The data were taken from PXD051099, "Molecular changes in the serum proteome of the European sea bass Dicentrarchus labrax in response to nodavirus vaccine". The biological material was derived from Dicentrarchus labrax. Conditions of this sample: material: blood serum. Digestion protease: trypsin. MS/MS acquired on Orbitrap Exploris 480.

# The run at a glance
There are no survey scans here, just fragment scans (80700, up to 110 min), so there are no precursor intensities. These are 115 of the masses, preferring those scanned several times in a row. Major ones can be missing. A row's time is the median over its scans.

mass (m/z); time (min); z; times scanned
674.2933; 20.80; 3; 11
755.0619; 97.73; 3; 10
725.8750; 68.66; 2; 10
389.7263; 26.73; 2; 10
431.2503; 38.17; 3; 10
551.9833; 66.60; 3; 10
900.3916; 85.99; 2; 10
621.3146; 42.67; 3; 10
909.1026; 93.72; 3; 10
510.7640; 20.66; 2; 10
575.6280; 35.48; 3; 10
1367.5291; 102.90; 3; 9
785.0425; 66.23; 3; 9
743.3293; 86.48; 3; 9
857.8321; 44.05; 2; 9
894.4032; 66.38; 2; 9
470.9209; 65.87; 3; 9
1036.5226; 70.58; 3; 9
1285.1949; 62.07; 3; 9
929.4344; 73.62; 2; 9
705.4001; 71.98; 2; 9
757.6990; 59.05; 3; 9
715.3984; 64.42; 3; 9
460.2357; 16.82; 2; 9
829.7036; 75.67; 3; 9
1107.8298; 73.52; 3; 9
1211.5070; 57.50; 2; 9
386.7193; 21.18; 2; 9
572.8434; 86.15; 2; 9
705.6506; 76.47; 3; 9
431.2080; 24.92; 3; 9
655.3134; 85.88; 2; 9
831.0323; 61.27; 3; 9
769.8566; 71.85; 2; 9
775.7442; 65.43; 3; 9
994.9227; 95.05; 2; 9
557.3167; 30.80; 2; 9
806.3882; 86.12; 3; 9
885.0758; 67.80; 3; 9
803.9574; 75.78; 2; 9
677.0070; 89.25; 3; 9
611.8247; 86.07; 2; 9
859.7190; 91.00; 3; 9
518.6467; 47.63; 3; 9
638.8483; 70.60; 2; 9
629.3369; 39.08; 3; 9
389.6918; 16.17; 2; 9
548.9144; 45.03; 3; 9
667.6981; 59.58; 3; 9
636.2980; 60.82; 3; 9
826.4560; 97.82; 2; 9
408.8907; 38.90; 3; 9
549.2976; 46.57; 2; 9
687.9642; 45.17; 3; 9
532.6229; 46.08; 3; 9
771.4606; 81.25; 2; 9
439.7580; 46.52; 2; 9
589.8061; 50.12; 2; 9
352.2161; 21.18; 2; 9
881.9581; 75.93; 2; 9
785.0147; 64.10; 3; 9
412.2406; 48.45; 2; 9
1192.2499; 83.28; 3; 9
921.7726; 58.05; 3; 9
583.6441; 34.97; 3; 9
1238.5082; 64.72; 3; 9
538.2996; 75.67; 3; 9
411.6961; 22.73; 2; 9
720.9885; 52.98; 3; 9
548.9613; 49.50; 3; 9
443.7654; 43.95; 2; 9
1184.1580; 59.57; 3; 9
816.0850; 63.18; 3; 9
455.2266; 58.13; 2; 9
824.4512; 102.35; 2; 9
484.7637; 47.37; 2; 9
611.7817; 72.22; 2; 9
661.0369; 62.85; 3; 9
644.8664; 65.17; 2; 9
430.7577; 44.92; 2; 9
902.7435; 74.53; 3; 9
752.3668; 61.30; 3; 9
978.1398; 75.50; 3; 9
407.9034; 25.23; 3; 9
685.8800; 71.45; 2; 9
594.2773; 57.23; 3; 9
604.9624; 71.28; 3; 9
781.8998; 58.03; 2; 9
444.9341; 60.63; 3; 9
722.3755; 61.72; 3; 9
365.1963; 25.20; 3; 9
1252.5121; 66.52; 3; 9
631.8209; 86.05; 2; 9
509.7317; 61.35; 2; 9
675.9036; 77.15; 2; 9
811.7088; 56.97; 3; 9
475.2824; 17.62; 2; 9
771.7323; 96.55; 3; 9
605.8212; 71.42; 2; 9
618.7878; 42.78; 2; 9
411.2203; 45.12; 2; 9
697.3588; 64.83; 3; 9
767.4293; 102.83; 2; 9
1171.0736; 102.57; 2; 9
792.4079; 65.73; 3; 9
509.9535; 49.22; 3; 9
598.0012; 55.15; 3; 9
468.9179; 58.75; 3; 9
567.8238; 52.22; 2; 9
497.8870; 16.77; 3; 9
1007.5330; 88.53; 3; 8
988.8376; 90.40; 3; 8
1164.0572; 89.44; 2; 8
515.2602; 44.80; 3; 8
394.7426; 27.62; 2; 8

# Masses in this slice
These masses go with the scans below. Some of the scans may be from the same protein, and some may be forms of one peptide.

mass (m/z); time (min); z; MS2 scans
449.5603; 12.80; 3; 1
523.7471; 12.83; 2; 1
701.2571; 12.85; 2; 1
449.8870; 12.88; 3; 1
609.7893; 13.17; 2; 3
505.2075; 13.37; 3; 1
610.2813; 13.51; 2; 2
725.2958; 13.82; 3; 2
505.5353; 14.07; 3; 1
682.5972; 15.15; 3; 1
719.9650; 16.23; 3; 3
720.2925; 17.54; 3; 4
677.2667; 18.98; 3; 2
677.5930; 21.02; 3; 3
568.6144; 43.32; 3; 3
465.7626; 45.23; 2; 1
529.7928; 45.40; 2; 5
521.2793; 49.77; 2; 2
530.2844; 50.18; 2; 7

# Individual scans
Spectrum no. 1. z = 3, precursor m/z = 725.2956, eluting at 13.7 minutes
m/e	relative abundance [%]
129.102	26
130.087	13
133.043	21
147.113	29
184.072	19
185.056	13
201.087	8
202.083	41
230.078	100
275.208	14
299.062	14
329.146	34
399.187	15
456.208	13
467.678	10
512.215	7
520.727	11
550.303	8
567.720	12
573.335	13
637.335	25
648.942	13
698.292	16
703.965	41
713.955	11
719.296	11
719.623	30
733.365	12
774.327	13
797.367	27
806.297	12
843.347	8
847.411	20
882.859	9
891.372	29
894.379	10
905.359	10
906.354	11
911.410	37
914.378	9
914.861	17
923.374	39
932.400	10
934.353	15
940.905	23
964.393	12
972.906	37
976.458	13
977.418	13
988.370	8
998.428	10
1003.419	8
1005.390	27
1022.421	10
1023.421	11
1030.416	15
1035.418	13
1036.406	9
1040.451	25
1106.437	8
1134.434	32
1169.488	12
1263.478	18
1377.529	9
First choice: NDVC[Carbamidomethyl]REC[Carbamidomethyl]AEENC[Carbamidomethyl]SM[Oxidation]QKK
Estimated probability: 0.99
From: Complement C3 (LOC127354389, A0A8C4HN87)
Peak assignments:
* 147.113 = y1+
* 275.208 = y2+
* 550.303 = y4+
* 637.335 = y5+
* 797.367 = y6+
* 399.187 = y6++
* 911.410 = y7+
* 456.208 = y7++
* 1040.451 = y8+
* 520.727 = y8++
* 1169.488 = y9+
* 923.374 = y14++
* 972.906 = y15++
* 648.942 = y15+++
* 1030.416 = y16++
* 230.078 = b2+
* 329.146 = b3+
* 774.327 = b6+
* 934.353 = b7+
* 467.678 = b7++
* 1005.390 = b8+
* 1134.434 = b9+
* 567.720 = b9++
* 1263.478 = b10+
* 1377.529 = b11+
* 129.102 = y1-H2O+
* 130.087 = y1-NH3+
* 573.335 = y5-CH4SO+
* 733.365 = y6-CH4SO+
* 847.411 = y7-CH4SO+
* 894.379 = y7-NH3+
* 976.458 = y8-CH4SO+
* 1023.421 = y8-NH3+
* 512.215 = y8-NH3++
* 891.372 = y14-CH4SO++
* 914.861 = y14-NH3++
* 940.905 = y15-CH4SO++
* 964.393 = y15-NH3++
* 998.428 = y16-CH4SO++
* 988.370 = b8-NH3+
* 202.083 = a2+
* 906.354 = a7+
* 1106.437 = a9+
* 703.965 = p-CH4SO+++
* 719.296 = p-H2O+++
* 719.623 = p-NH3+++
* 201.087 = internal-AE
* 133.043 = Imm-C(cam)

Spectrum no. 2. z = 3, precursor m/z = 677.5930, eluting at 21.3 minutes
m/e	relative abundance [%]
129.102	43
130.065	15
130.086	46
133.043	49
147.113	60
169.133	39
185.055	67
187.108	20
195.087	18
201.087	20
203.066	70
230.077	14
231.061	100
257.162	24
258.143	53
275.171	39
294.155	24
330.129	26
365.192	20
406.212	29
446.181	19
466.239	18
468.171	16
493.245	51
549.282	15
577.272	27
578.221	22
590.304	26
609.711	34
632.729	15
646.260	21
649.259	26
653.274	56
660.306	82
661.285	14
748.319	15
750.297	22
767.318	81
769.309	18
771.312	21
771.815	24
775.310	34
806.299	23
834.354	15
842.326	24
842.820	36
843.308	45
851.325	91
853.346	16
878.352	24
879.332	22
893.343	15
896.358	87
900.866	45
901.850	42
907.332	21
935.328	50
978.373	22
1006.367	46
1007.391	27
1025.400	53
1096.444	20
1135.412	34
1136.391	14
First choice: N[Deamidated]DVC[Carbamidomethyl]REC[Carbamidomethyl]AEENC[Carbamidomethyl]SMQK
Estimated probability: 0.95
From: Complement C3 (LOC127354389, A0A8C4HN87)
Peak assignments:
* 147.113 = y1+
* 275.171 = y2+
* 406.212 = y3+
* 493.245 = y4+
* 653.274 = y5+
* 767.318 = y6+
* 896.358 = y7+
* 1025.400 = y8+
* 1096.444 = y9+
* 771.312 = y12++
* 851.325 = y13++
* 900.866 = y14++
* 231.061 = b2+
* 330.129 = b3+
* 646.260 = b5+
* 775.310 = b6+
* 935.328 = b7+
* 468.171 = b7++
* 1006.367 = b8+
* 1135.412 = b9+
* 632.729 = b10++
* 129.102 = y1-H2O+
* 130.086 = y1-NH3+
* 257.162 = y2-H2O+
* 258.143 = y2-NH3+
* 750.297 = y6-NH3+
* 878.352 = y7-H2O+
* 879.332 = y7-NH3+
* 1007.391 = y8-H2O+
* 842.326 = y13-H2O++
* 842.820 = y13-NH3++
* 203.066 = a2+
* 978.373 = a8+
* 201.087 = internal-AE
* 446.181 = internal-C[Carbamidomethyl]RE
* 133.043 = Imm-C(cam)
* 771.815 = y12++ isotope

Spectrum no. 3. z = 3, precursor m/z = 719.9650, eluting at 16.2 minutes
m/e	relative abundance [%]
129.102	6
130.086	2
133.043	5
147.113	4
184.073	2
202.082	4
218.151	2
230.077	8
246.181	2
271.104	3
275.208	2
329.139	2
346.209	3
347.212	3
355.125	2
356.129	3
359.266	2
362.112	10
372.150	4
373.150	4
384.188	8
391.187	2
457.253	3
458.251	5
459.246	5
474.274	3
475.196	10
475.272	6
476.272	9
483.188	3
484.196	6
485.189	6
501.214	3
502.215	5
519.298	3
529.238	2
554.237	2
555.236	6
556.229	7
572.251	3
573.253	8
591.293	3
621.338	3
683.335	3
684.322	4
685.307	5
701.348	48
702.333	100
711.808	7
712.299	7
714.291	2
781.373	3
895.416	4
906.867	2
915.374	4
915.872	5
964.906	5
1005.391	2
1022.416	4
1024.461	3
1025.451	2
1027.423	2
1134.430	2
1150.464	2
Relative to scan 1, this peptide measures about 15.99 Da lighter. The peaks in common include that scan's b2+, b8+, b9+, y1+ and y2+. Shifted by that mass, divided by the ion's charge: scan 1's y5+ to 621.338, y6+ to 781.373, y6++ to 391.187, y7+ to 895.416, y8+ to 1024.461.
First choice: NDVC[Carbamidomethyl]REC[Carbamidomethyl]AEENC[Carbamidomethyl]SMQKK
Estimated probability: 0.90
From: Complement C3 (LOC127354389, A0A8C4HN87)
Peak assignments:
* 147.113 = y1+
* 275.208 = y2+
* 621.338 = y5+
* 781.373 = y6+
* 391.187 = y6++
* 895.416 = y7+
* 1024.461 = y8+
* 915.374 = y14++
* 964.906 = y15++
* 1022.416 = y16++
* 230.077 = b2+
* 1005.391 = b8+
* 1134.430 = b9+
* 129.102 = y1-H2O+
* 130.086 = y1-NH3+
* 906.867 = y14-NH3++
* 202.082 = a2+
* 714.291 = p-NH3+++
* 133.043 = Imm-C(cam)
* 915.872 = y14++ isotope

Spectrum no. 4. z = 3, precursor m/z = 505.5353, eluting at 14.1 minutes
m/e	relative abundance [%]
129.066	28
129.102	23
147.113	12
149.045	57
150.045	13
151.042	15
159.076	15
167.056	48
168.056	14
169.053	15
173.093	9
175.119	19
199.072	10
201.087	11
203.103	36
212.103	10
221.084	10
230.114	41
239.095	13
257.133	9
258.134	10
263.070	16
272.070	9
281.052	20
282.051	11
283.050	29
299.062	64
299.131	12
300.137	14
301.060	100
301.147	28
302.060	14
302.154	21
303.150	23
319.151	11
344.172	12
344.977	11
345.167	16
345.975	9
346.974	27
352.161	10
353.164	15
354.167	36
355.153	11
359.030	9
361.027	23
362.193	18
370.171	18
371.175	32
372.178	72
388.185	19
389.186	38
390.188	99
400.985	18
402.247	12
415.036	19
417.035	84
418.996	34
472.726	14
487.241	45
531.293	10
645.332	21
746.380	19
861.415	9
First choice: not identified

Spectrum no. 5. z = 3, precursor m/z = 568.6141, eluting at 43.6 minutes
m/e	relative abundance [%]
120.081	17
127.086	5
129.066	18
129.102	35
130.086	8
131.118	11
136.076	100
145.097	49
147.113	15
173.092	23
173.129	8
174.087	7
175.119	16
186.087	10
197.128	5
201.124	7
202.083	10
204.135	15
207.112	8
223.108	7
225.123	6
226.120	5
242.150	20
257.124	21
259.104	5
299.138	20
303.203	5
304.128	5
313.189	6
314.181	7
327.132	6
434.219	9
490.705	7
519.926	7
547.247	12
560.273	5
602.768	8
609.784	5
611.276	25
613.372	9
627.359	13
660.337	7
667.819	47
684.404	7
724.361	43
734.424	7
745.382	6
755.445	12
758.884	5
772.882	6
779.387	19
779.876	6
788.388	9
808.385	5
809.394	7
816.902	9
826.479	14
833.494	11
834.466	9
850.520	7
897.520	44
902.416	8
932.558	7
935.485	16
First choice: AGQLLQLC[Carbamidomethyl]RN[Deamidated]DVC[Carbamidomethyl]R
Estimated probability: 0.95
From: Complement C3 (LOC127354389, A0A8C4HN87)
Peak assignments:
* 175.119 = y1+
* 434.219 = y3+
* 490.705 = y7++
* 547.247 = y8++
* 611.276 = y9++
* 667.819 = y10++
* 724.361 = y11++
* 788.388 = y12++
* 816.902 = y13++
* 129.066 = b2+
* 257.124 = b3+
* 602.768 = y9-NH3++
* 779.387 = y12-H2O++
* 779.876 = y12-NH3++
* 808.385 = y13-NH3++

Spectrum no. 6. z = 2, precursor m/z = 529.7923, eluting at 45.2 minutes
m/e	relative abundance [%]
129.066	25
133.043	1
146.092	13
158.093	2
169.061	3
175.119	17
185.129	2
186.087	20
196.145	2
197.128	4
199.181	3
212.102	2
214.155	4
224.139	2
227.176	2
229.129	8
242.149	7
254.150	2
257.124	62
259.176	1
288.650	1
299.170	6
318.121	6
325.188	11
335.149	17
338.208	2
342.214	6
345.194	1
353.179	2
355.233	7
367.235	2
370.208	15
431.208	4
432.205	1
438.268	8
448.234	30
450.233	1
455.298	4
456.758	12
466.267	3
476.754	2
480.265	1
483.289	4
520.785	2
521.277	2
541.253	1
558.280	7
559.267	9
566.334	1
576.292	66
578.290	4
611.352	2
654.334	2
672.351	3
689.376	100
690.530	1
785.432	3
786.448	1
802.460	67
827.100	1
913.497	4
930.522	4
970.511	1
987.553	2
Compared with scan 5, this peptide measures about 645.25 Da lighter. Recurring here: scan 5's b2+, b3+ and y1+. Shifted by that mass, divided by the ion's charge: scan 5's y9++ to 288.650 (y4++ here), y10++ to 345.194 (y5++ here).
First choice: AGQLLQLC[Carbamidomethyl]R
Estimated probability: 0.99
From: Complement C3 (LOC127354389, A0A8C4HN87)
Peak assignments:
* 175.119 = y1+
* 335.149 = y2+
* 448.234 = y3+
* 576.292 = y4+
* 288.650 = y4++
* 689.376 = y5+
* 345.194 = y5++
* 802.460 = y6+
* 930.522 = y7+
* 129.066 = b2+
* 257.124 = b3+
* 370.208 = b4+
* 483.289 = b5+
* 611.352 = b6+
* 158.093 = y1-NH3+
* 318.121 = y2-NH3+
* 431.208 = y3-NH3+
* 558.280 = y4-H2O+
* 559.267 = y4-NH3+
* 672.351 = y5-NH3+
* 785.432 = y6-NH3+
* 913.497 = y7-NH3+
* 970.511 = y8-NH3+
* 353.179 = b4-NH3+
* 466.267 = b5-NH3+
* 229.129 = a3+
* 342.214 = a4+
* 455.298 = a5+
* 520.785 = p-H2O++
* 521.277 = p-NH3++
* 186.087 = internal-GQ
* 199.181 = internal-LL-CO
* 214.155 = internal-QL-CO
* 227.176 = internal-LL
* 242.149 = internal-QL
* 299.170 = internal-GQL
* 355.233 = internal-QLL
* 133.043 = Imm-C(cam)

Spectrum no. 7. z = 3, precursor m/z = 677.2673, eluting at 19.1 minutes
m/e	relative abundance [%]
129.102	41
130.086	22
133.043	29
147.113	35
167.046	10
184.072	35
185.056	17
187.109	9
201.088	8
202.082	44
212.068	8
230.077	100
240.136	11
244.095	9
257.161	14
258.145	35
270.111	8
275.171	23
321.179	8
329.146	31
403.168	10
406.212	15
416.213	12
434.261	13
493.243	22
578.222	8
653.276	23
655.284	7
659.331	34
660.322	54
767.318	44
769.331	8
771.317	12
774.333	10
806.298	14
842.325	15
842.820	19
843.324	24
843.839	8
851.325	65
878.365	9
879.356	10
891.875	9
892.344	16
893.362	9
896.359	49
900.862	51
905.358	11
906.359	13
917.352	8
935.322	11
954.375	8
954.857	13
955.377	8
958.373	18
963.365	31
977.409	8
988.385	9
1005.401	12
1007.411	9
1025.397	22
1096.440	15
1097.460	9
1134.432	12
Compared with scan 2, the neutral mass is about 0.98 Da lighter. Shared peaks include scan 2's y5+, y6+, y7+, y8+, y9+, y12++, y13++ and y14++. Moved by the same mass: scan 2's b2+ to 230.077, b3+ to 329.146, b9+ to 1134.432.
First choice: NDVC[Carbamidomethyl]REC[Carbamidomethyl]AEENC[Carbamidomethyl]SMQK
Estimated probability: 0.99
From: Complement C3 (LOC127354389, A0A8C4HN87)
Peak assignments:
* 147.113 = y1+
* 275.171 = y2+
* 406.212 = y3+
* 493.243 = y4+
* 653.276 = y5+
* 767.318 = y6+
* 896.359 = y7+
* 1025.397 = y8+
* 1096.440 = y9+
* 771.317 = y12++
* 851.325 = y13++
* 900.862 = y14++
* 958.373 = y15++
* 230.077 = b2+
* 329.146 = b3+
* 1134.432 = b9+
* 129.102 = y1-H2O+
* 130.086 = y1-NH3+
* 257.161 = y2-H2O+
* 258.145 = y2-NH3+
* 842.325 = y13-H2O++
* 842.820 = y13-NH3++
* 892.344 = y14-NH3++
* 212.068 = b2-H2O+
* 202.082 = a2+
* 201.088 = internal-AE
* 244.095 = internal-EN
* 133.043 = Imm-C(cam)
* 843.324 = y13-NH3++ isotope

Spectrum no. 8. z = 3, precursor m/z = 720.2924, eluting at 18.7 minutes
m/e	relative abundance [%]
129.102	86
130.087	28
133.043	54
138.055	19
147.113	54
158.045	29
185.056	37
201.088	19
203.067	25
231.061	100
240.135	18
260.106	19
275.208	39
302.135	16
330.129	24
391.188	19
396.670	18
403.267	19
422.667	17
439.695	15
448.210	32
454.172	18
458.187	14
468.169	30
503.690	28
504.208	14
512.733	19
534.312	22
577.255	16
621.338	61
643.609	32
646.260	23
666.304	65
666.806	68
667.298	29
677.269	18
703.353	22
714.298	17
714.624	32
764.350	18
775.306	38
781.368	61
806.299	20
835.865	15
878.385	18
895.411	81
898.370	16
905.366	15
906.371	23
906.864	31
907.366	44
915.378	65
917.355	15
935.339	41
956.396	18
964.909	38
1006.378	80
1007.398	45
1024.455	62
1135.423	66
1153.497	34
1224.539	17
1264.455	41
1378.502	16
Compared with scan 3, the neutral mass is about 0.98 Da heavier. The peaks in common include that scan's y2+, y5+, y6+, y6++, y7+, y8+, y14++ and y15++. Moved by the same mass: that scan's b2+ to 231.061, b8+ to 1006.378, b9+ to 1135.423.
First choice: N[Deamidated]DVC[Carbamidomethyl]REC[Carbamidomethyl]AEENC[Carbamidomethyl]SMQKK
Estimated probability: 0.99
From: Complement C3 (LOC127354389, A0A8C4HN87)
Peak assignments:
* 147.113 = y1+
* 275.208 = y2+
* 403.267 = y3+
* 534.312 = y4+
* 621.338 = y5+
* 781.368 = y6+
* 391.188 = y6++
* 895.411 = y7+
* 448.210 = y7++
* 1024.455 = y8+
* 512.733 = y8++
* 1153.497 = y9+
* 577.255 = y9++
* 1224.539 = y10+
* 915.378 = y14++
* 964.909 = y15++
* 643.609 = y15+++
* 231.061 = b2+
* 330.129 = b3+
* 646.260 = b5+
* 775.306 = b6+
* 935.339 = b7+
* 468.169 = b7++
* 1006.378 = b8+
* 503.690 = b8++
* 1135.423 = b9+
* 1264.455 = b10+
* 1378.502 = b11+
* 129.102 = y1-H2O+
* 130.087 = y1-NH3+
* 764.350 = y6-NH3+
* 878.385 = y7-NH3+
* 439.695 = y7-NH3++
* 906.371 = y14-H2O++
* 906.864 = y14-NH3++
* 956.396 = y15-NH3++
* 203.067 = a2+
* 302.135 = a3+
* 714.298 = p-H2O+++
* 714.624 = p-NH3+++
* 201.088 = internal-AE
* 260.106 = internal-VC[Carbamidomethyl]
* 133.043 = Imm-C(cam)
* 907.366 = y14-NH3++ isotope

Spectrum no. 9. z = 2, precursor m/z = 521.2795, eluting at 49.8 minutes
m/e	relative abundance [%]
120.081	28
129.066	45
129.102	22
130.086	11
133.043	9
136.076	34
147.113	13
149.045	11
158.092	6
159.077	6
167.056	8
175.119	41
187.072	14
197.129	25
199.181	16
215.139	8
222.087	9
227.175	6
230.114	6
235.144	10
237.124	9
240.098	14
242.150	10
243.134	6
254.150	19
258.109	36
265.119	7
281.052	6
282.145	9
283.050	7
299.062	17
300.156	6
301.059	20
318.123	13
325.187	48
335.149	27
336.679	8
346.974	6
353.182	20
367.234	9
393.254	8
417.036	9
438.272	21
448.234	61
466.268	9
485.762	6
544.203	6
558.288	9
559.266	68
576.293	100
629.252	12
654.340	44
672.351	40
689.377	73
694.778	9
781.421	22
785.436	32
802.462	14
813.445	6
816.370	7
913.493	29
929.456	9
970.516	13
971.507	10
Against scan 6, this peptide measures about 17.03 Da lighter. The peaks in common include that scan's b2+, y1+, y2+, y3+, y4+, y5+ and y6+. Moved by the same mass: that scan's b3+ to 240.098, b4+ to 353.182, b5+ to 466.268, y7+ to 913.493.
First choice: AGQ[Ammonia-loss]LLQLC[Carbamidomethyl]R
Estimated probability: 0.90
From: Complement C3 (LOC127354389, A0A8C4HN87)
Peak assignments:
* 175.119 = y1+
* 335.149 = y2+
* 448.234 = y3+
* 576.293 = y4+
* 689.377 = y5+
* 802.462 = y6+
* 913.493 = y7+
* 970.516 = y8+
* 485.762 = y8++
* 129.066 = b2+
* 240.098 = b3+
* 353.182 = b4+
* 466.268 = b5+
* 158.092 = y1-NH3+
* 318.123 = y2-NH3+
* 559.266 = y4-NH3+
* 672.351 = y5-NH3+
* 336.679 = y5-NH3++
* 785.436 = y6-NH3+
* 222.087 = b3-H2O+
* 325.187 = a4+
* 438.272 = a5+
* 199.181 = internal-LL-CO
* 227.175 = internal-LL
* 242.150 = internal-LQ
* 282.145 = internal-GQ[Ammonia-loss]L
* 133.043 = Imm-C(cam)

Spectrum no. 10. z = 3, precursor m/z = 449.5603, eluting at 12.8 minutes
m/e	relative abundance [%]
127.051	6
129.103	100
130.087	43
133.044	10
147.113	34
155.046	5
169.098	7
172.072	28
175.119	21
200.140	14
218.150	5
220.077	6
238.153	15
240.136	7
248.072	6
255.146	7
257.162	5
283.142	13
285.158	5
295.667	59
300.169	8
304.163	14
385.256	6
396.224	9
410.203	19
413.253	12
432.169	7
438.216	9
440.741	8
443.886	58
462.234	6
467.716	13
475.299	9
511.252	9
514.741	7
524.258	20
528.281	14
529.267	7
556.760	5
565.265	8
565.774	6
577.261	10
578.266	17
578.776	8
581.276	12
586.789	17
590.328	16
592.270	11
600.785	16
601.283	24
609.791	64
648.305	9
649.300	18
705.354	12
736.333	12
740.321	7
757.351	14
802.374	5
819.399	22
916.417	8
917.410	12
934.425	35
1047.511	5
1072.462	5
First choice: KGNIDNDDRTAK
Estimated probability: 0.99
From: Complement C3 (LOC127354389, A0A8C4HN87)
Peak assignments:
* 147.113 = y1+
* 218.150 = y2+
* 475.299 = y4+
* 238.153 = y4++
* 590.328 = y5+
* 295.667 = y5++
* 705.354 = y6+
* 819.399 = y7+
* 410.203 = y7++
* 934.425 = y8+
* 467.716 = y8++
* 1047.511 = y9+
* 524.258 = y9++
* 581.276 = y10++
* 609.791 = y11++
* 300.169 = b3+
* 413.253 = b4+
* 528.281 = b5+
* 757.351 = b7+
* 514.741 = b9++
* 565.265 = b10++
* 600.785 = b11++
* 129.103 = y1-H2O+
* 130.087 = y1-NH3+
* 200.140 = y2-H2O+
* 802.374 = y7-NH3+
* 916.417 = y8-H2O+
* 601.283 = y11-NH3++
* 169.098 = b2-NH3+
* 283.142 = b3-NH3+
* 396.224 = b4-NH3+
* 511.252 = b5-NH3+
* 740.321 = b7-NH3+
* 592.270 = b11-NH3++
* 385.256 = a4+
* 443.886 = p-NH3+++
* 172.072 = internal-GN
* 285.158 = internal-GNI

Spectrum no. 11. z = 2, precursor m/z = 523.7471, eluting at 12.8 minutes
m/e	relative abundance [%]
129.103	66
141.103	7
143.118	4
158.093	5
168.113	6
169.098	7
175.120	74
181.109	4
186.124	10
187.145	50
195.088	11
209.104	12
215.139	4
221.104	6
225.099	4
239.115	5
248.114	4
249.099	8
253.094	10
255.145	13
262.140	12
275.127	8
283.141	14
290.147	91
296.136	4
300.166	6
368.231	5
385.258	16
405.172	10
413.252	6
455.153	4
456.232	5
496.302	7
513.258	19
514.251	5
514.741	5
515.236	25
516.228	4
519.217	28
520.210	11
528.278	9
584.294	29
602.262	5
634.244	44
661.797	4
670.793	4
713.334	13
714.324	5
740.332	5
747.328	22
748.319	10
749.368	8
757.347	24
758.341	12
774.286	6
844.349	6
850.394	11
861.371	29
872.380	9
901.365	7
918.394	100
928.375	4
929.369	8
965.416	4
Compared with scan 10, the neutral mass is about 300.18 Da lighter. Recurring here: scan 10's b3+, b4+, b5+ and b7+. Shifted by that mass: scan 10's y4+ to 175.120 (y1+ here), y5+ to 290.147 (y2+ here), y6+ to 405.172 (y3+ here), y7+ to 519.217 (y4+ here), y8+ to 634.244 (y5+ here).
First choice: KGNIDNDDR
Estimated probability: 0.99
From: Complement C3 (LOC127354389, A0A8C4HN87)
Peak assignments:
* 175.120 = y1+
* 290.147 = y2+
* 405.172 = y3+
* 519.217 = y4+
* 634.244 = y5+
* 747.328 = y6+
* 861.371 = y7+
* 918.394 = y8+
* 186.124 = b2+
* 300.166 = b3+
* 413.252 = b4+
* 528.278 = b5+
* 757.347 = b7+
* 872.380 = b8+
* 158.093 = y1-NH3+
* 844.349 = y7-NH3+
* 901.365 = y8-NH3+
* 168.113 = b2-H2O+
* 169.098 = b2-NH3+
* 283.141 = b3-NH3+
* 385.258 = a4+
* 514.741 = p-H2O++
* 515.236 = p-NH3++

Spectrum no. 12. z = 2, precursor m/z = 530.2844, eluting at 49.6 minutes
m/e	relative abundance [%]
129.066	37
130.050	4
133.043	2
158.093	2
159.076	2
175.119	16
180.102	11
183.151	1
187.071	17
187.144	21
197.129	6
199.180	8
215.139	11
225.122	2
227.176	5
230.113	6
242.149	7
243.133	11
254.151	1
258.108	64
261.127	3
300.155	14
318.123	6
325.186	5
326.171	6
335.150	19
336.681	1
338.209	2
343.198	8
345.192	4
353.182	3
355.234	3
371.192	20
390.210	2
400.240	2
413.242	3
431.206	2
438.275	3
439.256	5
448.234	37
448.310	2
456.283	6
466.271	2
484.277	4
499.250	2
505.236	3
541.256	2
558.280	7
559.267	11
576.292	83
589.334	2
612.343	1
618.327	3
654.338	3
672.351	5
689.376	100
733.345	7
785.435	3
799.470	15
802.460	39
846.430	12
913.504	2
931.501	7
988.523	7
Relative to scan 6, the neutral mass is about 0.98 Da heavier. Recurring here: that scan's b2+, y1+, y2+, y3+, y4+, y5+, y5++ and y6+. Moved by the same mass: scan 6's b3+ to 258.108, b4+ to 371.192, b5+ to 484.277, y7+ to 931.501.
First choice: AGQ[Deamidated]LLQLC[Carbamidomethyl]R
Estimated probability: 0.99
From: Complement C3 (LOC127354389, A0A8C4HN87)
Peak assignments:
* 175.119 = y1+
* 335.150 = y2+
* 448.234 = y3+
* 576.292 = y4+
* 689.376 = y5+
* 345.192 = y5++
* 802.460 = y6+
* 931.501 = y7+
* 988.523 = y8+
* 129.066 = b2+
* 258.108 = b3+
* 371.192 = b4+
* 484.277 = b5+
* 158.093 = y1-NH3+
* 318.123 = y2-NH3+
* 431.206 = y3-NH3+
* 558.280 = y4-H2O+
* 559.267 = y4-NH3+
* 672.351 = y5-NH3+
* 336.681 = y5-NH3++
* 785.435 = y6-NH3+
* 353.182 = b4-H2O+
* 466.271 = b5-H2O+
* 230.113 = a3+
* 343.198 = a4+
* 456.283 = a5+
* 159.076 = internal-GQ[Deamidated]-CO
* 187.071 = internal-GQ[Deamidated]
* 199.180 = internal-LL-CO
* 215.139 = internal-Q[Deamidated]L-CO
* 227.176 = internal-LL
* 242.149 = internal-LQ
* 243.133 = internal-Q[Deamidated]L
* 300.155 = internal-GQ[Deamidated]L
* 355.234 = internal-LLQ
* 413.242 = internal-GQ[Deamidated]LL
* 133.043 = Imm-C(cam)

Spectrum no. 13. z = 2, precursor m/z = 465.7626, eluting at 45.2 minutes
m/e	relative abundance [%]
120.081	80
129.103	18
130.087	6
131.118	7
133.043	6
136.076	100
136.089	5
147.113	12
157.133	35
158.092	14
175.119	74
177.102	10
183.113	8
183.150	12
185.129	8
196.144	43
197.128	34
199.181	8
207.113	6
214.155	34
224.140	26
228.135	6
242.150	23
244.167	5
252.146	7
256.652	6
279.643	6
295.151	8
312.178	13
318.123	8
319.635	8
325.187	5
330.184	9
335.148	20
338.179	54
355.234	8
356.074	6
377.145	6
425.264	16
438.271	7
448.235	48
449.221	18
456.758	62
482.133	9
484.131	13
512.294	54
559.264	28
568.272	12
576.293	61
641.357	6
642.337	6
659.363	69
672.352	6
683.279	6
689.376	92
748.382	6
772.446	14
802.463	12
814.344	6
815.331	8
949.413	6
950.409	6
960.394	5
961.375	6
Relative to scan 6, this peptide measures about 128.06 Da lighter. Recurring here: scan 6's y1+, y2+, y3+, y4+, y5+ and y6+. Moved by the same mass: that scan's b4+ to 242.150 (b2+ here), b5+ to 355.234 (b3+ here).
First choice: QLLQLC[Carbamidomethyl]R
Estimated probability: 0.99
From: Complement C3 (LOC127354389, A0A8C4HN87)
Peak assignments:
* 175.119 = y1+
* 335.148 = y2+
* 448.235 = y3+
* 576.293 = y4+
* 689.376 = y5+
* 802.463 = y6+
* 242.150 = b2+
* 355.234 = b3+
* 158.092 = y1-NH3+
* 318.123 = y2-NH3+
* 559.264 = y4-NH3+
* 672.352 = y5-NH3+
* 224.140 = b2-H2O+
* 214.155 = a2+
* 456.758 = p-H2O++
* 133.043 = Imm-C(cam)

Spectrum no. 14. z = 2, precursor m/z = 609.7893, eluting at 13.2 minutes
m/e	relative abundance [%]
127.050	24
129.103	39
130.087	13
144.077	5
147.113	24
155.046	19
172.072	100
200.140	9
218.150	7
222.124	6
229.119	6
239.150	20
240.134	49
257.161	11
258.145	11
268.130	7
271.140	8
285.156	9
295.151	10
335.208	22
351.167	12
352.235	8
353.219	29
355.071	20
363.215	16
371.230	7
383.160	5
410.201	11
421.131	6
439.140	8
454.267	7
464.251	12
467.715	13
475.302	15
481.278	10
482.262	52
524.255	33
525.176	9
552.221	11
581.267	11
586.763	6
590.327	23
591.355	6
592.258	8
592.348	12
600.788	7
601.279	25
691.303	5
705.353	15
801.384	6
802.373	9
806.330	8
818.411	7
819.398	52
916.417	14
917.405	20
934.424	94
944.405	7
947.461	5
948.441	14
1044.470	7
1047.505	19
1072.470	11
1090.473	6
Relative to scan 10, the neutral mass is about 128.10 Da lighter. Recurring here: scan 10's y5+, y6+, y7+, y7++, y8+, y8++, y9+ and y9++. Moved by the same mass: scan 10's b3+ to 172.072 (b2+ here), b4+ to 285.156 (b3+ here).
First choice: GNIDNDDRTAK
Estimated probability: 0.99
From: Complement C3 (LOC127354389, A0A8C4HN87)
Peak assignments:
* 147.113 = y1+
* 218.150 = y2+
* 475.302 = y4+
* 590.327 = y5+
* 705.353 = y6+
* 819.398 = y7+
* 410.201 = y7++
* 934.424 = y8+
* 467.715 = y8++
* 1047.505 = y9+
* 524.255 = y9++
* 172.072 = b2+
* 285.156 = b3+
* 1072.470 = b10+
* 129.103 = y1-H2O+
* 130.087 = y1-NH3+
* 200.140 = y2-H2O+
* 801.384 = y7-H2O+
* 802.373 = y7-NH3+
* 916.417 = y8-H2O+
* 917.405 = y8-NH3+
* 155.046 = b2-NH3+
* 268.130 = b3-NH3+
* 383.160 = b4-NH3+
* 144.077 = a2+
* 257.161 = a3+
* 1044.470 = a10+
* 600.788 = p-H2O++
* 601.279 = p-NH3++
* 229.119 = internal-ID

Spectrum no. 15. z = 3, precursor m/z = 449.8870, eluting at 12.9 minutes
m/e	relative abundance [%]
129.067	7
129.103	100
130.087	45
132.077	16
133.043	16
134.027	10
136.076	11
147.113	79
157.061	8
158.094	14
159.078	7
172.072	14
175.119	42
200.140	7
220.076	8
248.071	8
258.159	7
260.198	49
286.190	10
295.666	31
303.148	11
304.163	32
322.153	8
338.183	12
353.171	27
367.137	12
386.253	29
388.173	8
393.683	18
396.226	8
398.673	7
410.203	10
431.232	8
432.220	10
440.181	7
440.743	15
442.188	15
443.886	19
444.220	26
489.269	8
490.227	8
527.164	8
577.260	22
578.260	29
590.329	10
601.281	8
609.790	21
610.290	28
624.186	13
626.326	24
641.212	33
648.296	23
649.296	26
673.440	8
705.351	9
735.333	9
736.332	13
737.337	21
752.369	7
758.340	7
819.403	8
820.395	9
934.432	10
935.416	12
Relative to scan 10, this peptide measures about 0.98 Da heavier. The peaks in common include that scan's y1+, y5+, y5++, y6+, y7+, y7++ and y8+. Moved by the same mass, divided by the ion's charge: that scan's b7+ to 758.340, b11++ to 601.281, y11++ to 610.290.
First choice: KGN[Deamidated]IDNDDRTAK
Estimated probability: 0.90
From: Complement C3 (LOC127354389, A0A8C4HN87)
Peak assignments:
* 147.113 = y1+
* 590.329 = y5+
* 295.666 = y5++
* 705.351 = y6+
* 819.403 = y7+
* 410.203 = y7++
* 934.432 = y8+
* 610.290 = y11++
* 322.153 = b6++
* 758.340 = b7+
* 601.281 = b11++
* 129.103 = y1-H2O+
* 130.087 = y1-NH3+
* 200.140 = y2-H2O+
* 396.226 = b4-H2O+
* 443.886 = p-H2O+++
* 444.220 = p-NH3+++

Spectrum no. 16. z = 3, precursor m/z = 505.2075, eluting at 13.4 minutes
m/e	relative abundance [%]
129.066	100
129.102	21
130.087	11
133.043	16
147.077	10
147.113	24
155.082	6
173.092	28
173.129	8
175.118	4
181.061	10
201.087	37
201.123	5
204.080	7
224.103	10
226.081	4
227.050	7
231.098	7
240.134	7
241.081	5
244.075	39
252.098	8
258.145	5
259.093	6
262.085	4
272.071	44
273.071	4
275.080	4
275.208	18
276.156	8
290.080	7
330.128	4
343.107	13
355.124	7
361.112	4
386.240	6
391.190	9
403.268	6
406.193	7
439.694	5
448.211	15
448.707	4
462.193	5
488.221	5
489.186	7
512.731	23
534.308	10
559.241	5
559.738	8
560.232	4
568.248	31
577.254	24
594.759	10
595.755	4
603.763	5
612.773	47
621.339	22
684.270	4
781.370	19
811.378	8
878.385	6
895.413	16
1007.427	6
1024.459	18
Relative to scan 3, this peptide measures about 644.27 Da lighter. The peaks in common include scan 3's y1+, y2+, y5+, y6+, y6++, y7+ and y8+.
First choice: EC[Carbamidomethyl]AEENC[Carbamidomethyl]SMQKK
Estimated probability: 0.99
From: Complement C3 (LOC127354389, A0A8C4HN87)
Peak assignments:
* 147.113 = y1+
* 275.208 = y2+
* 403.268 = y3+
* 534.308 = y4+
* 621.339 = y5+
* 781.370 = y6+
* 391.190 = y6++
* 895.413 = y7+
* 448.211 = y7++
* 1024.459 = y8+
* 512.731 = y8++
* 577.254 = y9++
* 612.773 = y10++
* 462.193 = y11+++
* 290.080 = b2+
* 129.102 = y1-H2O+
* 130.087 = y1-NH3+
* 386.240 = y3-NH3+
* 878.385 = y7-NH3+
* 439.694 = y7-NH3++
* 1007.427 = y8-NH3+
* 568.248 = y9-H2O++
* 603.763 = y10-H2O++
* 684.270 = y11-NH3++
* 272.071 = b2-H2O+
* 343.107 = b3-H2O+
* 262.085 = a2+
* 173.092 = internal-AE-CO
* 201.087 = internal-AE
* 231.098 = internal-EE-CO
* 241.081 = internal-EE-H2O
* 259.093 = internal-EE
* 275.080 = internal-NC[Carbamidomethyl]
* 330.128 = internal-AEE
* 133.043 = Imm-C(cam)

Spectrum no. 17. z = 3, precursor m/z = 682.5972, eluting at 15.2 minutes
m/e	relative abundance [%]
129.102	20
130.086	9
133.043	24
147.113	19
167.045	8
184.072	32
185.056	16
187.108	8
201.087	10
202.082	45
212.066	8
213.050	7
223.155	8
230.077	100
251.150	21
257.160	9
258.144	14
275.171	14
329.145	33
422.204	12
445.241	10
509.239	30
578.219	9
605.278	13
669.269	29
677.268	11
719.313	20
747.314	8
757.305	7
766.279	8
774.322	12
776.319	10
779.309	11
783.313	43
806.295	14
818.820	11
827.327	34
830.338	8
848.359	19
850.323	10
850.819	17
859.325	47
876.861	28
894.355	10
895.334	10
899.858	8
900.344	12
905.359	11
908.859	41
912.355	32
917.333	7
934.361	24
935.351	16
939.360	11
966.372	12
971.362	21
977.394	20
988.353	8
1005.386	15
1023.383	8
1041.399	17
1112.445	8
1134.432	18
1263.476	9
Against scan 7, this peptide measures about 15.99 Da heavier. Recurring here: that scan's b2+, b3+, b9+, y1+ and y2+. Shifted by that mass: scan 7's y3+ to 422.204, y4+ to 509.239, y5+ to 669.269, y6+ to 783.313, y7+ to 912.355.
First choice: NDVC[Carbamidomethyl]REC[Carbamidomethyl]AEENC[Carbamidomethyl]SM[Oxidation]QK
Estimated probability: 0.99
From: Complement C3 (LOC127354389, A0A8C4HN87)
Peak assignments:
* 147.113 = y1+
* 275.171 = y2+
* 422.204 = y3+
* 509.239 = y4+
* 669.269 = y5+
* 783.313 = y6+
* 912.355 = y7+
* 1041.399 = y8+
* 1112.445 = y9+
* 779.309 = y12++
* 859.325 = y13++
* 908.859 = y14++
* 966.372 = y15++
* 230.077 = b2+
* 329.145 = b3+
* 774.322 = b6+
* 1005.386 = b8+
* 1134.432 = b9+
* 1263.476 = b10+
* 129.102 = y1-H2O+
* 130.086 = y1-NH3+
* 257.160 = y2-H2O+
* 258.144 = y2-NH3+
* 445.241 = y4-CH4SO+
* 719.313 = y6-CH4SO+
* 848.359 = y7-CH4SO+
* 895.334 = y7-NH3+
* 1023.383 = y8-H2O+
* 747.314 = y12-CH4SO++
* 827.327 = y13-CH4SO++
* 850.323 = y13-H2O++
* 850.819 = y13-NH3++
* 876.861 = y14-CH4SO++
* 899.858 = y14-H2O++
* 900.344 = y14-NH3++
* 212.066 = b2-H2O+
* 213.050 = b2-NH3+
* 917.333 = b7-NH3+
* 988.353 = b8-NH3+
* 202.082 = a2+
* 977.394 = a8+
* 201.087 = internal-AE
* 133.043 = Imm-C(cam)

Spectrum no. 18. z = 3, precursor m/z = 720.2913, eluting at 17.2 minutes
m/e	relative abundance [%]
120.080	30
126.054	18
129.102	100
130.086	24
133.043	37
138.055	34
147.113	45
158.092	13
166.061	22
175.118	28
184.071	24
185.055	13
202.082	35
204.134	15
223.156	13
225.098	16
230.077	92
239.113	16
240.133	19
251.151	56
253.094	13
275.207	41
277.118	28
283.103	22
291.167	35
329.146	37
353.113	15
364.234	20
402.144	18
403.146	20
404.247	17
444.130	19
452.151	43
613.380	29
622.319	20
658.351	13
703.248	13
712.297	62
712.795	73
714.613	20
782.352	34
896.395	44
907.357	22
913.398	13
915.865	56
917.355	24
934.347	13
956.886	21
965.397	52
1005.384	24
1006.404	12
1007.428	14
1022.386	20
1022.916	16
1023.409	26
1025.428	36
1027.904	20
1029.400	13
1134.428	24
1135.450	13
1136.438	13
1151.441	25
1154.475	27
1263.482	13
Relative to scan 3, the neutral mass is about 0.98 Da heavier. The peaks in common include that scan's b2+, b8+, b9+, y1+ and y2+. Moved by the same mass, divided by the ion's charge: scan 3's y5+ to 622.319, y6+ to 782.352, y7+ to 896.395, y8+ to 1025.428, y14++ to 915.865.
First choice: NDVC[Carbamidomethyl]REC[Carbamidomethyl]AEENC[Carbamidomethyl]SMQ[Deamidated]KK
Estimated probability: 0.99
From: Complement C3 (LOC127354389, A0A8C4HN87)
Peak assignments:
* 147.113 = y1+
* 275.207 = y2+
* 404.247 = y3+
* 622.319 = y5+
* 782.352 = y6+
* 896.395 = y7+
* 1025.428 = y8+
* 1154.475 = y9+
* 915.865 = y14++
* 965.397 = y15++
* 1022.916 = y16++
* 230.077 = b2+
* 329.146 = b3+
* 934.347 = b7+
* 1005.384 = b8+
* 1134.428 = b9+
* 1263.482 = b10+
* 129.102 = y1-H2O+
* 130.086 = y1-NH3+
* 1007.428 = y8-H2O+
* 907.357 = y14-NH3++
* 956.886 = y15-NH3++
* 202.082 = a2+
* 714.613 = p-NH3+++
* 133.043 = Imm-C(cam)
* 1023.409 = y16++ isotope

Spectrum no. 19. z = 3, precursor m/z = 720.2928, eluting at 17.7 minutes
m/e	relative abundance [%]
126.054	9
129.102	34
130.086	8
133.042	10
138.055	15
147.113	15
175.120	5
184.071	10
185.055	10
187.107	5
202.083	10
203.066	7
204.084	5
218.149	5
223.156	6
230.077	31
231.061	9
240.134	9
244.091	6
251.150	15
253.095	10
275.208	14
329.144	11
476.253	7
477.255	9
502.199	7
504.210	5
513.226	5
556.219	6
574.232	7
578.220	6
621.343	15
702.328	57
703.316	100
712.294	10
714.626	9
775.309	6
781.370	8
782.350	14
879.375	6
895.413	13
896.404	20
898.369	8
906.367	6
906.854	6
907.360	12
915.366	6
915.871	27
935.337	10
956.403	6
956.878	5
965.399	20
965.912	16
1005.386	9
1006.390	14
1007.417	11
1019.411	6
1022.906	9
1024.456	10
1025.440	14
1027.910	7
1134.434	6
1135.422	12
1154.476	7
The same precursor as scan 8. A modification may sit on another residue here, which would move the fragments between the two sites. Shared peaks include that scan's y1+, y2+, y5+ and y6+.
First choice: NDVC[Carbamidomethyl]REC[Carbamidomethyl]AEEN[Deamidated]C[Carbamidomethyl]SMQKK
Estimated probability: 0.65
Other contenders: NDVC[Carbamidomethyl]REC[Carbamidomethyl]AEENC[Carbamidomethyl]SMQ[Deamidated]KK, probability 0.25
The doubt is over which residue is modified.
From: Complement C3 (LOC127354389, A0A8C4HN87)
Peak assignments for the leading candidate:
* 147.113 = y1+
* 275.208 = y2+
* 621.343 = y5+
* 781.370 = y6+
* 896.404 = y7+
* 1025.440 = y8+
* 513.226 = y8++
* 1154.476 = y9+
* 915.871 = y14++
* 965.399 = y15++
* 1022.906 = y16++
* 230.077 = b2+
* 329.144 = b3+
* 1005.386 = b8+
* 1134.434 = b9+
* 129.102 = y1-H2O+
* 130.086 = y1-NH3+
* 879.375 = y7-NH3+
* 1007.417 = y8-H2O+
* 504.210 = y8-H2O++
* 906.854 = y14-H2O++
* 907.360 = y14-NH3++
* 956.403 = y15-H2O++
* 956.878 = y15-NH3++
* 202.083 = a2+
* 714.626 = p-NH3+++
* 133.042 = Imm-C(cam)

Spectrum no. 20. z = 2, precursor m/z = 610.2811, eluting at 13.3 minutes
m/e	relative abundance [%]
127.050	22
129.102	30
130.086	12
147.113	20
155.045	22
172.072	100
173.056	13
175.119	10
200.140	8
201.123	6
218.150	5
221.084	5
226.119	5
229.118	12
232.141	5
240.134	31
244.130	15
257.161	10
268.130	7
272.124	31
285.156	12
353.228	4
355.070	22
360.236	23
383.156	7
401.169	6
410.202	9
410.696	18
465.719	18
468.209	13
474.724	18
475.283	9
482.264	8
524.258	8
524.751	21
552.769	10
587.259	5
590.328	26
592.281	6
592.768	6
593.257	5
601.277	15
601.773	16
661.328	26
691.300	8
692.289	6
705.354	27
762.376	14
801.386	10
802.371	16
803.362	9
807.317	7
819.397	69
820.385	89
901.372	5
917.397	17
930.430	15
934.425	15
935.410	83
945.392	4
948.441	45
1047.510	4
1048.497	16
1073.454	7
Relative to scan 14, this peptide measures about 0.98 Da heavier. Shared peaks include that scan's b2+, b3+, y1+, y2+, y5+ and y6+. Shifted by that mass, divided by the ion's charge: that scan's b10+ to 1073.454, y7+ to 820.385, y7++ to 410.696, y8+ to 935.410, y8++ to 468.209.
First choice: GNIDN[Deamidated]DDRTAK
Estimated probability: 0.60
Other contenders: anything else, probability 0.40
From: Complement C3 (LOC127354389, A0A8C4HN87), if the peptide is right
Peak assignments:
* 147.113 = y1+
* 218.150 = y2+
* 590.328 = y5+
* 705.354 = y6+
* 820.385 = y7+
* 410.696 = y7++
* 935.410 = y8+
* 468.209 = y8++
* 1048.497 = y9+
* 524.751 = y9++
* 172.072 = b2+
* 285.156 = b3+
* 901.372 = b8+
* 1073.454 = b10+
* 129.102 = y1-H2O+
* 130.086 = y1-NH3+
* 200.140 = y2-H2O+
* 201.123 = y2-NH3+
* 802.371 = y7-H2O+
* 803.362 = y7-NH3+
* 917.397 = y8-H2O+
* 155.045 = b2-NH3+
* 268.130 = b3-NH3+
* 383.156 = b4-NH3+
* 257.161 = a3+
* 601.277 = p-H2O++
* 601.773 = p-NH3++
* 229.118 = internal-ID

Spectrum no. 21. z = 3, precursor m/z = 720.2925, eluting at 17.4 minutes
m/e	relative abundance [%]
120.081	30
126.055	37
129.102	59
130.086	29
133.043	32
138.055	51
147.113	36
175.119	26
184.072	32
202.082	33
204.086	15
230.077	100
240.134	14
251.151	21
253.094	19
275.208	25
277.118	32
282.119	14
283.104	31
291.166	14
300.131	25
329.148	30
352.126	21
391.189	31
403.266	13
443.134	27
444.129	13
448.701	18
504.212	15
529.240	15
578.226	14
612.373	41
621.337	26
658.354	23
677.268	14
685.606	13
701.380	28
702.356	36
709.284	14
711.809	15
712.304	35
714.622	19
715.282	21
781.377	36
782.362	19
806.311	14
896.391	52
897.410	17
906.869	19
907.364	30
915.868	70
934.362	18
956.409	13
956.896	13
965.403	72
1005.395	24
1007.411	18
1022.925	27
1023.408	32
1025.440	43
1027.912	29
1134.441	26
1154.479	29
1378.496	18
Same precursor as scan 8. A modification may sit on another residue here, which would move the fragments between the two sites. Recurring here: that scan's b11+, y1+, y2+, y3+, y5+, y6+ and y6++.
First choice: NDVC[Carbamidomethyl]REC[Carbamidomethyl]AEEN[Deamidated]C[Carbamidomethyl]SMQKK
Estimated probability: 0.99
From: Complement C3 (LOC127354389, A0A8C4HN87)
Peak assignments:
* 147.113 = y1+
* 275.208 = y2+
* 403.266 = y3+
* 621.337 = y5+
* 781.377 = y6+
* 391.189 = y6++
* 896.391 = y7+
* 448.701 = y7++
* 1025.440 = y8+
* 1154.479 = y9+
* 915.868 = y14++
* 965.403 = y15++
* 1022.925 = y16++
* 230.077 = b2+
* 329.148 = b3+
* 934.362 = b7+
* 1005.395 = b8+
* 1134.441 = b9+
* 1378.496 = b11+
* 129.102 = y1-H2O+
* 130.086 = y1-NH3+
* 1007.411 = y8-H2O+
* 504.212 = y8-H2O++
* 906.869 = y14-H2O++
* 907.364 = y14-NH3++
* 956.409 = y15-H2O++
* 956.896 = y15-NH3++
* 202.082 = a2+
* 714.622 = p-NH3+++
* 133.043 = Imm-C(cam)

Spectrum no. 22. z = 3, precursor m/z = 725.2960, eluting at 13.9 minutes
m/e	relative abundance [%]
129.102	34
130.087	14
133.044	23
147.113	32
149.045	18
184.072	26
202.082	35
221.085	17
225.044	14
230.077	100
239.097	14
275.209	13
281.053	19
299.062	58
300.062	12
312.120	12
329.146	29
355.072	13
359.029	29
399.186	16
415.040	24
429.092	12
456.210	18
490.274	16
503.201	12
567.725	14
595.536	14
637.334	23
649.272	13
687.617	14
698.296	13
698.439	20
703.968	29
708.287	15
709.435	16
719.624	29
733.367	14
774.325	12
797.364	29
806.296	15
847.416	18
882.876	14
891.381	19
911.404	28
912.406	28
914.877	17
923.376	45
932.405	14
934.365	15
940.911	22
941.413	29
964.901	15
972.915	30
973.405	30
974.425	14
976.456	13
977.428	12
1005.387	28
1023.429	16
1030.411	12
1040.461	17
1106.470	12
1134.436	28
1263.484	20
Same precursor as scan 1 and at about the same time. Recurring here: that scan's y6+, y6++, y7+, y7++, y8+, y14++, y15++ and y16++.
First choice: NDVC[Carbamidomethyl]REC[Carbamidomethyl]AEENC[Carbamidomethyl]SM[Oxidation]QKK
Estimated probability: 0.99
From: Complement C3 (LOC127354389, A0A8C4HN87)
Peak assignments:
* 147.113 = y1+
* 275.209 = y2+
* 637.334 = y5+
* 797.364 = y6+
* 399.186 = y6++
* 911.404 = y7+
* 456.210 = y7++
* 1040.461 = y8+
* 923.376 = y14++
* 972.915 = y15++
* 1030.411 = y16++
* 230.077 = b2+
* 329.146 = b3+
* 774.325 = b6+
* 934.365 = b7+
* 1005.387 = b8+
* 503.201 = b8++
* 1134.436 = b9+
* 567.725 = b9++
* 1263.484 = b10+
* 129.102 = y1-H2O+
* 130.087 = y1-NH3+
* 733.367 = y6-CH4SO+
* 847.416 = y7-CH4SO+
* 976.456 = y8-CH4SO+
* 1023.429 = y8-NH3+
* 891.381 = y14-CH4SO++
* 914.877 = y14-NH3++
* 940.911 = y15-CH4SO++
* 312.120 = b3-NH3+
* 202.082 = a2+
* 703.968 = p-CH4SO+++
* 719.624 = p-NH3+++
* 133.044 = Imm-C(cam)
* 912.406 = y7+ isotope
* 941.413 = y15-CH4SO++ isotope

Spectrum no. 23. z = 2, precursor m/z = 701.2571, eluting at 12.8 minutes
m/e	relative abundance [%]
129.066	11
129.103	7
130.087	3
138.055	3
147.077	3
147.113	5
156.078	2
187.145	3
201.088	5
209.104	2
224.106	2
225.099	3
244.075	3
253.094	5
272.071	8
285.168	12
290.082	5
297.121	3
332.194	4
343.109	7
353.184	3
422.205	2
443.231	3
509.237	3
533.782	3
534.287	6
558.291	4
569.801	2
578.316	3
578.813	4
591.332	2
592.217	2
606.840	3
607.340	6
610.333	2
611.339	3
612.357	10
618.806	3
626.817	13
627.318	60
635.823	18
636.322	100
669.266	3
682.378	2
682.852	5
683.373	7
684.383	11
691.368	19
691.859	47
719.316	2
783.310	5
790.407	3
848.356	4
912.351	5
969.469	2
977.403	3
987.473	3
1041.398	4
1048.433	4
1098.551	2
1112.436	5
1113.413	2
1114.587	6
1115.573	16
Compared with scan 17, this peptide measures about 644.27 Da lighter. Shared peaks include that scan's y1+, y3+, y4+, y5+, y6+, y7+, y8+ and y9+.
First choice: EC[Carbamidomethyl]AEENC[Carbamidomethyl]SM[Oxidation]QK
Estimated probability: 0.90
From: Complement C3 (LOC127354389, A0A8C4HN87)
Peak assignments:
* 147.113 = y1+
* 422.205 = y3+
* 509.237 = y4+
* 669.266 = y5+
* 783.310 = y6+
* 912.351 = y7+
* 1041.398 = y8+
* 1112.436 = y9+
* 290.082 = b2+
* 129.103 = y1-H2O+
* 130.087 = y1-NH3+
* 719.316 = y6-CH4SO+
* 848.356 = y7-CH4SO+
* 977.403 = y8-CH4SO+
* 1048.433 = y9-CH4SO+
* 272.071 = b2-H2O+
* 343.109 = b3-H2O+

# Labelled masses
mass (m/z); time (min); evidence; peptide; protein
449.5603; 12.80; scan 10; KGNIDNDDRTAK; Complement C3 (A0A8C4HN87)
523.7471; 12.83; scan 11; KGNIDNDDR; Complement C3 (A0A8C4HN87)
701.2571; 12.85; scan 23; EC[Carbamidomethyl]AEENC[Carbamidomethyl]SM[Oxidation]QK; Complement C3 (A0A8C4HN87)
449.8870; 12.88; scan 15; KGN[Deamidated]IDNDDRTAK; Complement C3 (A0A8C4HN87)
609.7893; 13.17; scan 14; GNIDNDDRTAK; Complement C3 (A0A8C4HN87)
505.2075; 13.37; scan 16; EC[Carbamidomethyl]AEENC[Carbamidomethyl]SMQKK; Complement C3 (A0A8C4HN87)
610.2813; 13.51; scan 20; GNIDN[Deamidated]DDRTAK (uncertain); Complement C3 (A0A8C4HN87), if the peptide is right
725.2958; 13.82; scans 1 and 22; NDVC[Carbamidomethyl]REC[Carbamidomethyl]AEENC[Carbamidomethyl]SM[Oxidation]QKK; Complement C3 (A0A8C4HN87)
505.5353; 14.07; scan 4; unlabelled; -
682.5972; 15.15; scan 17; NDVC[Carbamidomethyl]REC[Carbamidomethyl]AEENC[Carbamidomethyl]SM[Oxidation]QK; Complement C3 (A0A8C4HN87)
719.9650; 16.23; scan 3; NDVC[Carbamidomethyl]REC[Carbamidomethyl]AEENC[Carbamidomethyl]SMQKK; Complement C3 (A0A8C4HN87)
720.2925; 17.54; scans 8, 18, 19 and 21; NDVC[Carbamidomethyl]REC[Carbamidomethyl]AEEN[Deamidated]C[Carbamidomethyl]SMQKK; Complement C3 (A0A8C4HN87)
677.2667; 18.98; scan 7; NDVC[Carbamidomethyl]REC[Carbamidomethyl]AEENC[Carbamidomethyl]SMQK; Complement C3 (A0A8C4HN87)
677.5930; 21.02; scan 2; N[Deamidated]DVC[Carbamidomethyl]REC[Carbamidomethyl]AEENC[Carbamidomethyl]SMQK; Complement C3 (A0A8C4HN87)
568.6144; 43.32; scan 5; AGQLLQLC[Carbamidomethyl]RN[Deamidated]DVC[Carbamidomethyl]R; Complement C3 (A0A8C4HN87)
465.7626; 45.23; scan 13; QLLQLC[Carbamidomethyl]R; Complement C3 (A0A8C4HN87)
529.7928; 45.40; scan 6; AGQLLQLC[Carbamidomethyl]R; Complement C3 (A0A8C4HN87)
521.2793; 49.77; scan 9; AGQ[Ammonia-loss]LLQLC[Carbamidomethyl]R; Complement C3 (A0A8C4HN87)
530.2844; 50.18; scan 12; AGQ[Deamidated]LLQLC[Carbamidomethyl]R; Complement C3 (A0A8C4HN87)

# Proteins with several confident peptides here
- Scans 1, 2, 3, 5, 6, 7, 8, 9, 10, 11, 12, 13, 14, 15, 16, 17, 18, 19, 21, 22 and 23: 10 peptides of Complement C3 (LOC127354389, A0A8C4HN87). These scans cover residues 1470-1506 of its 1641 residues. Scan 20 may belong here too.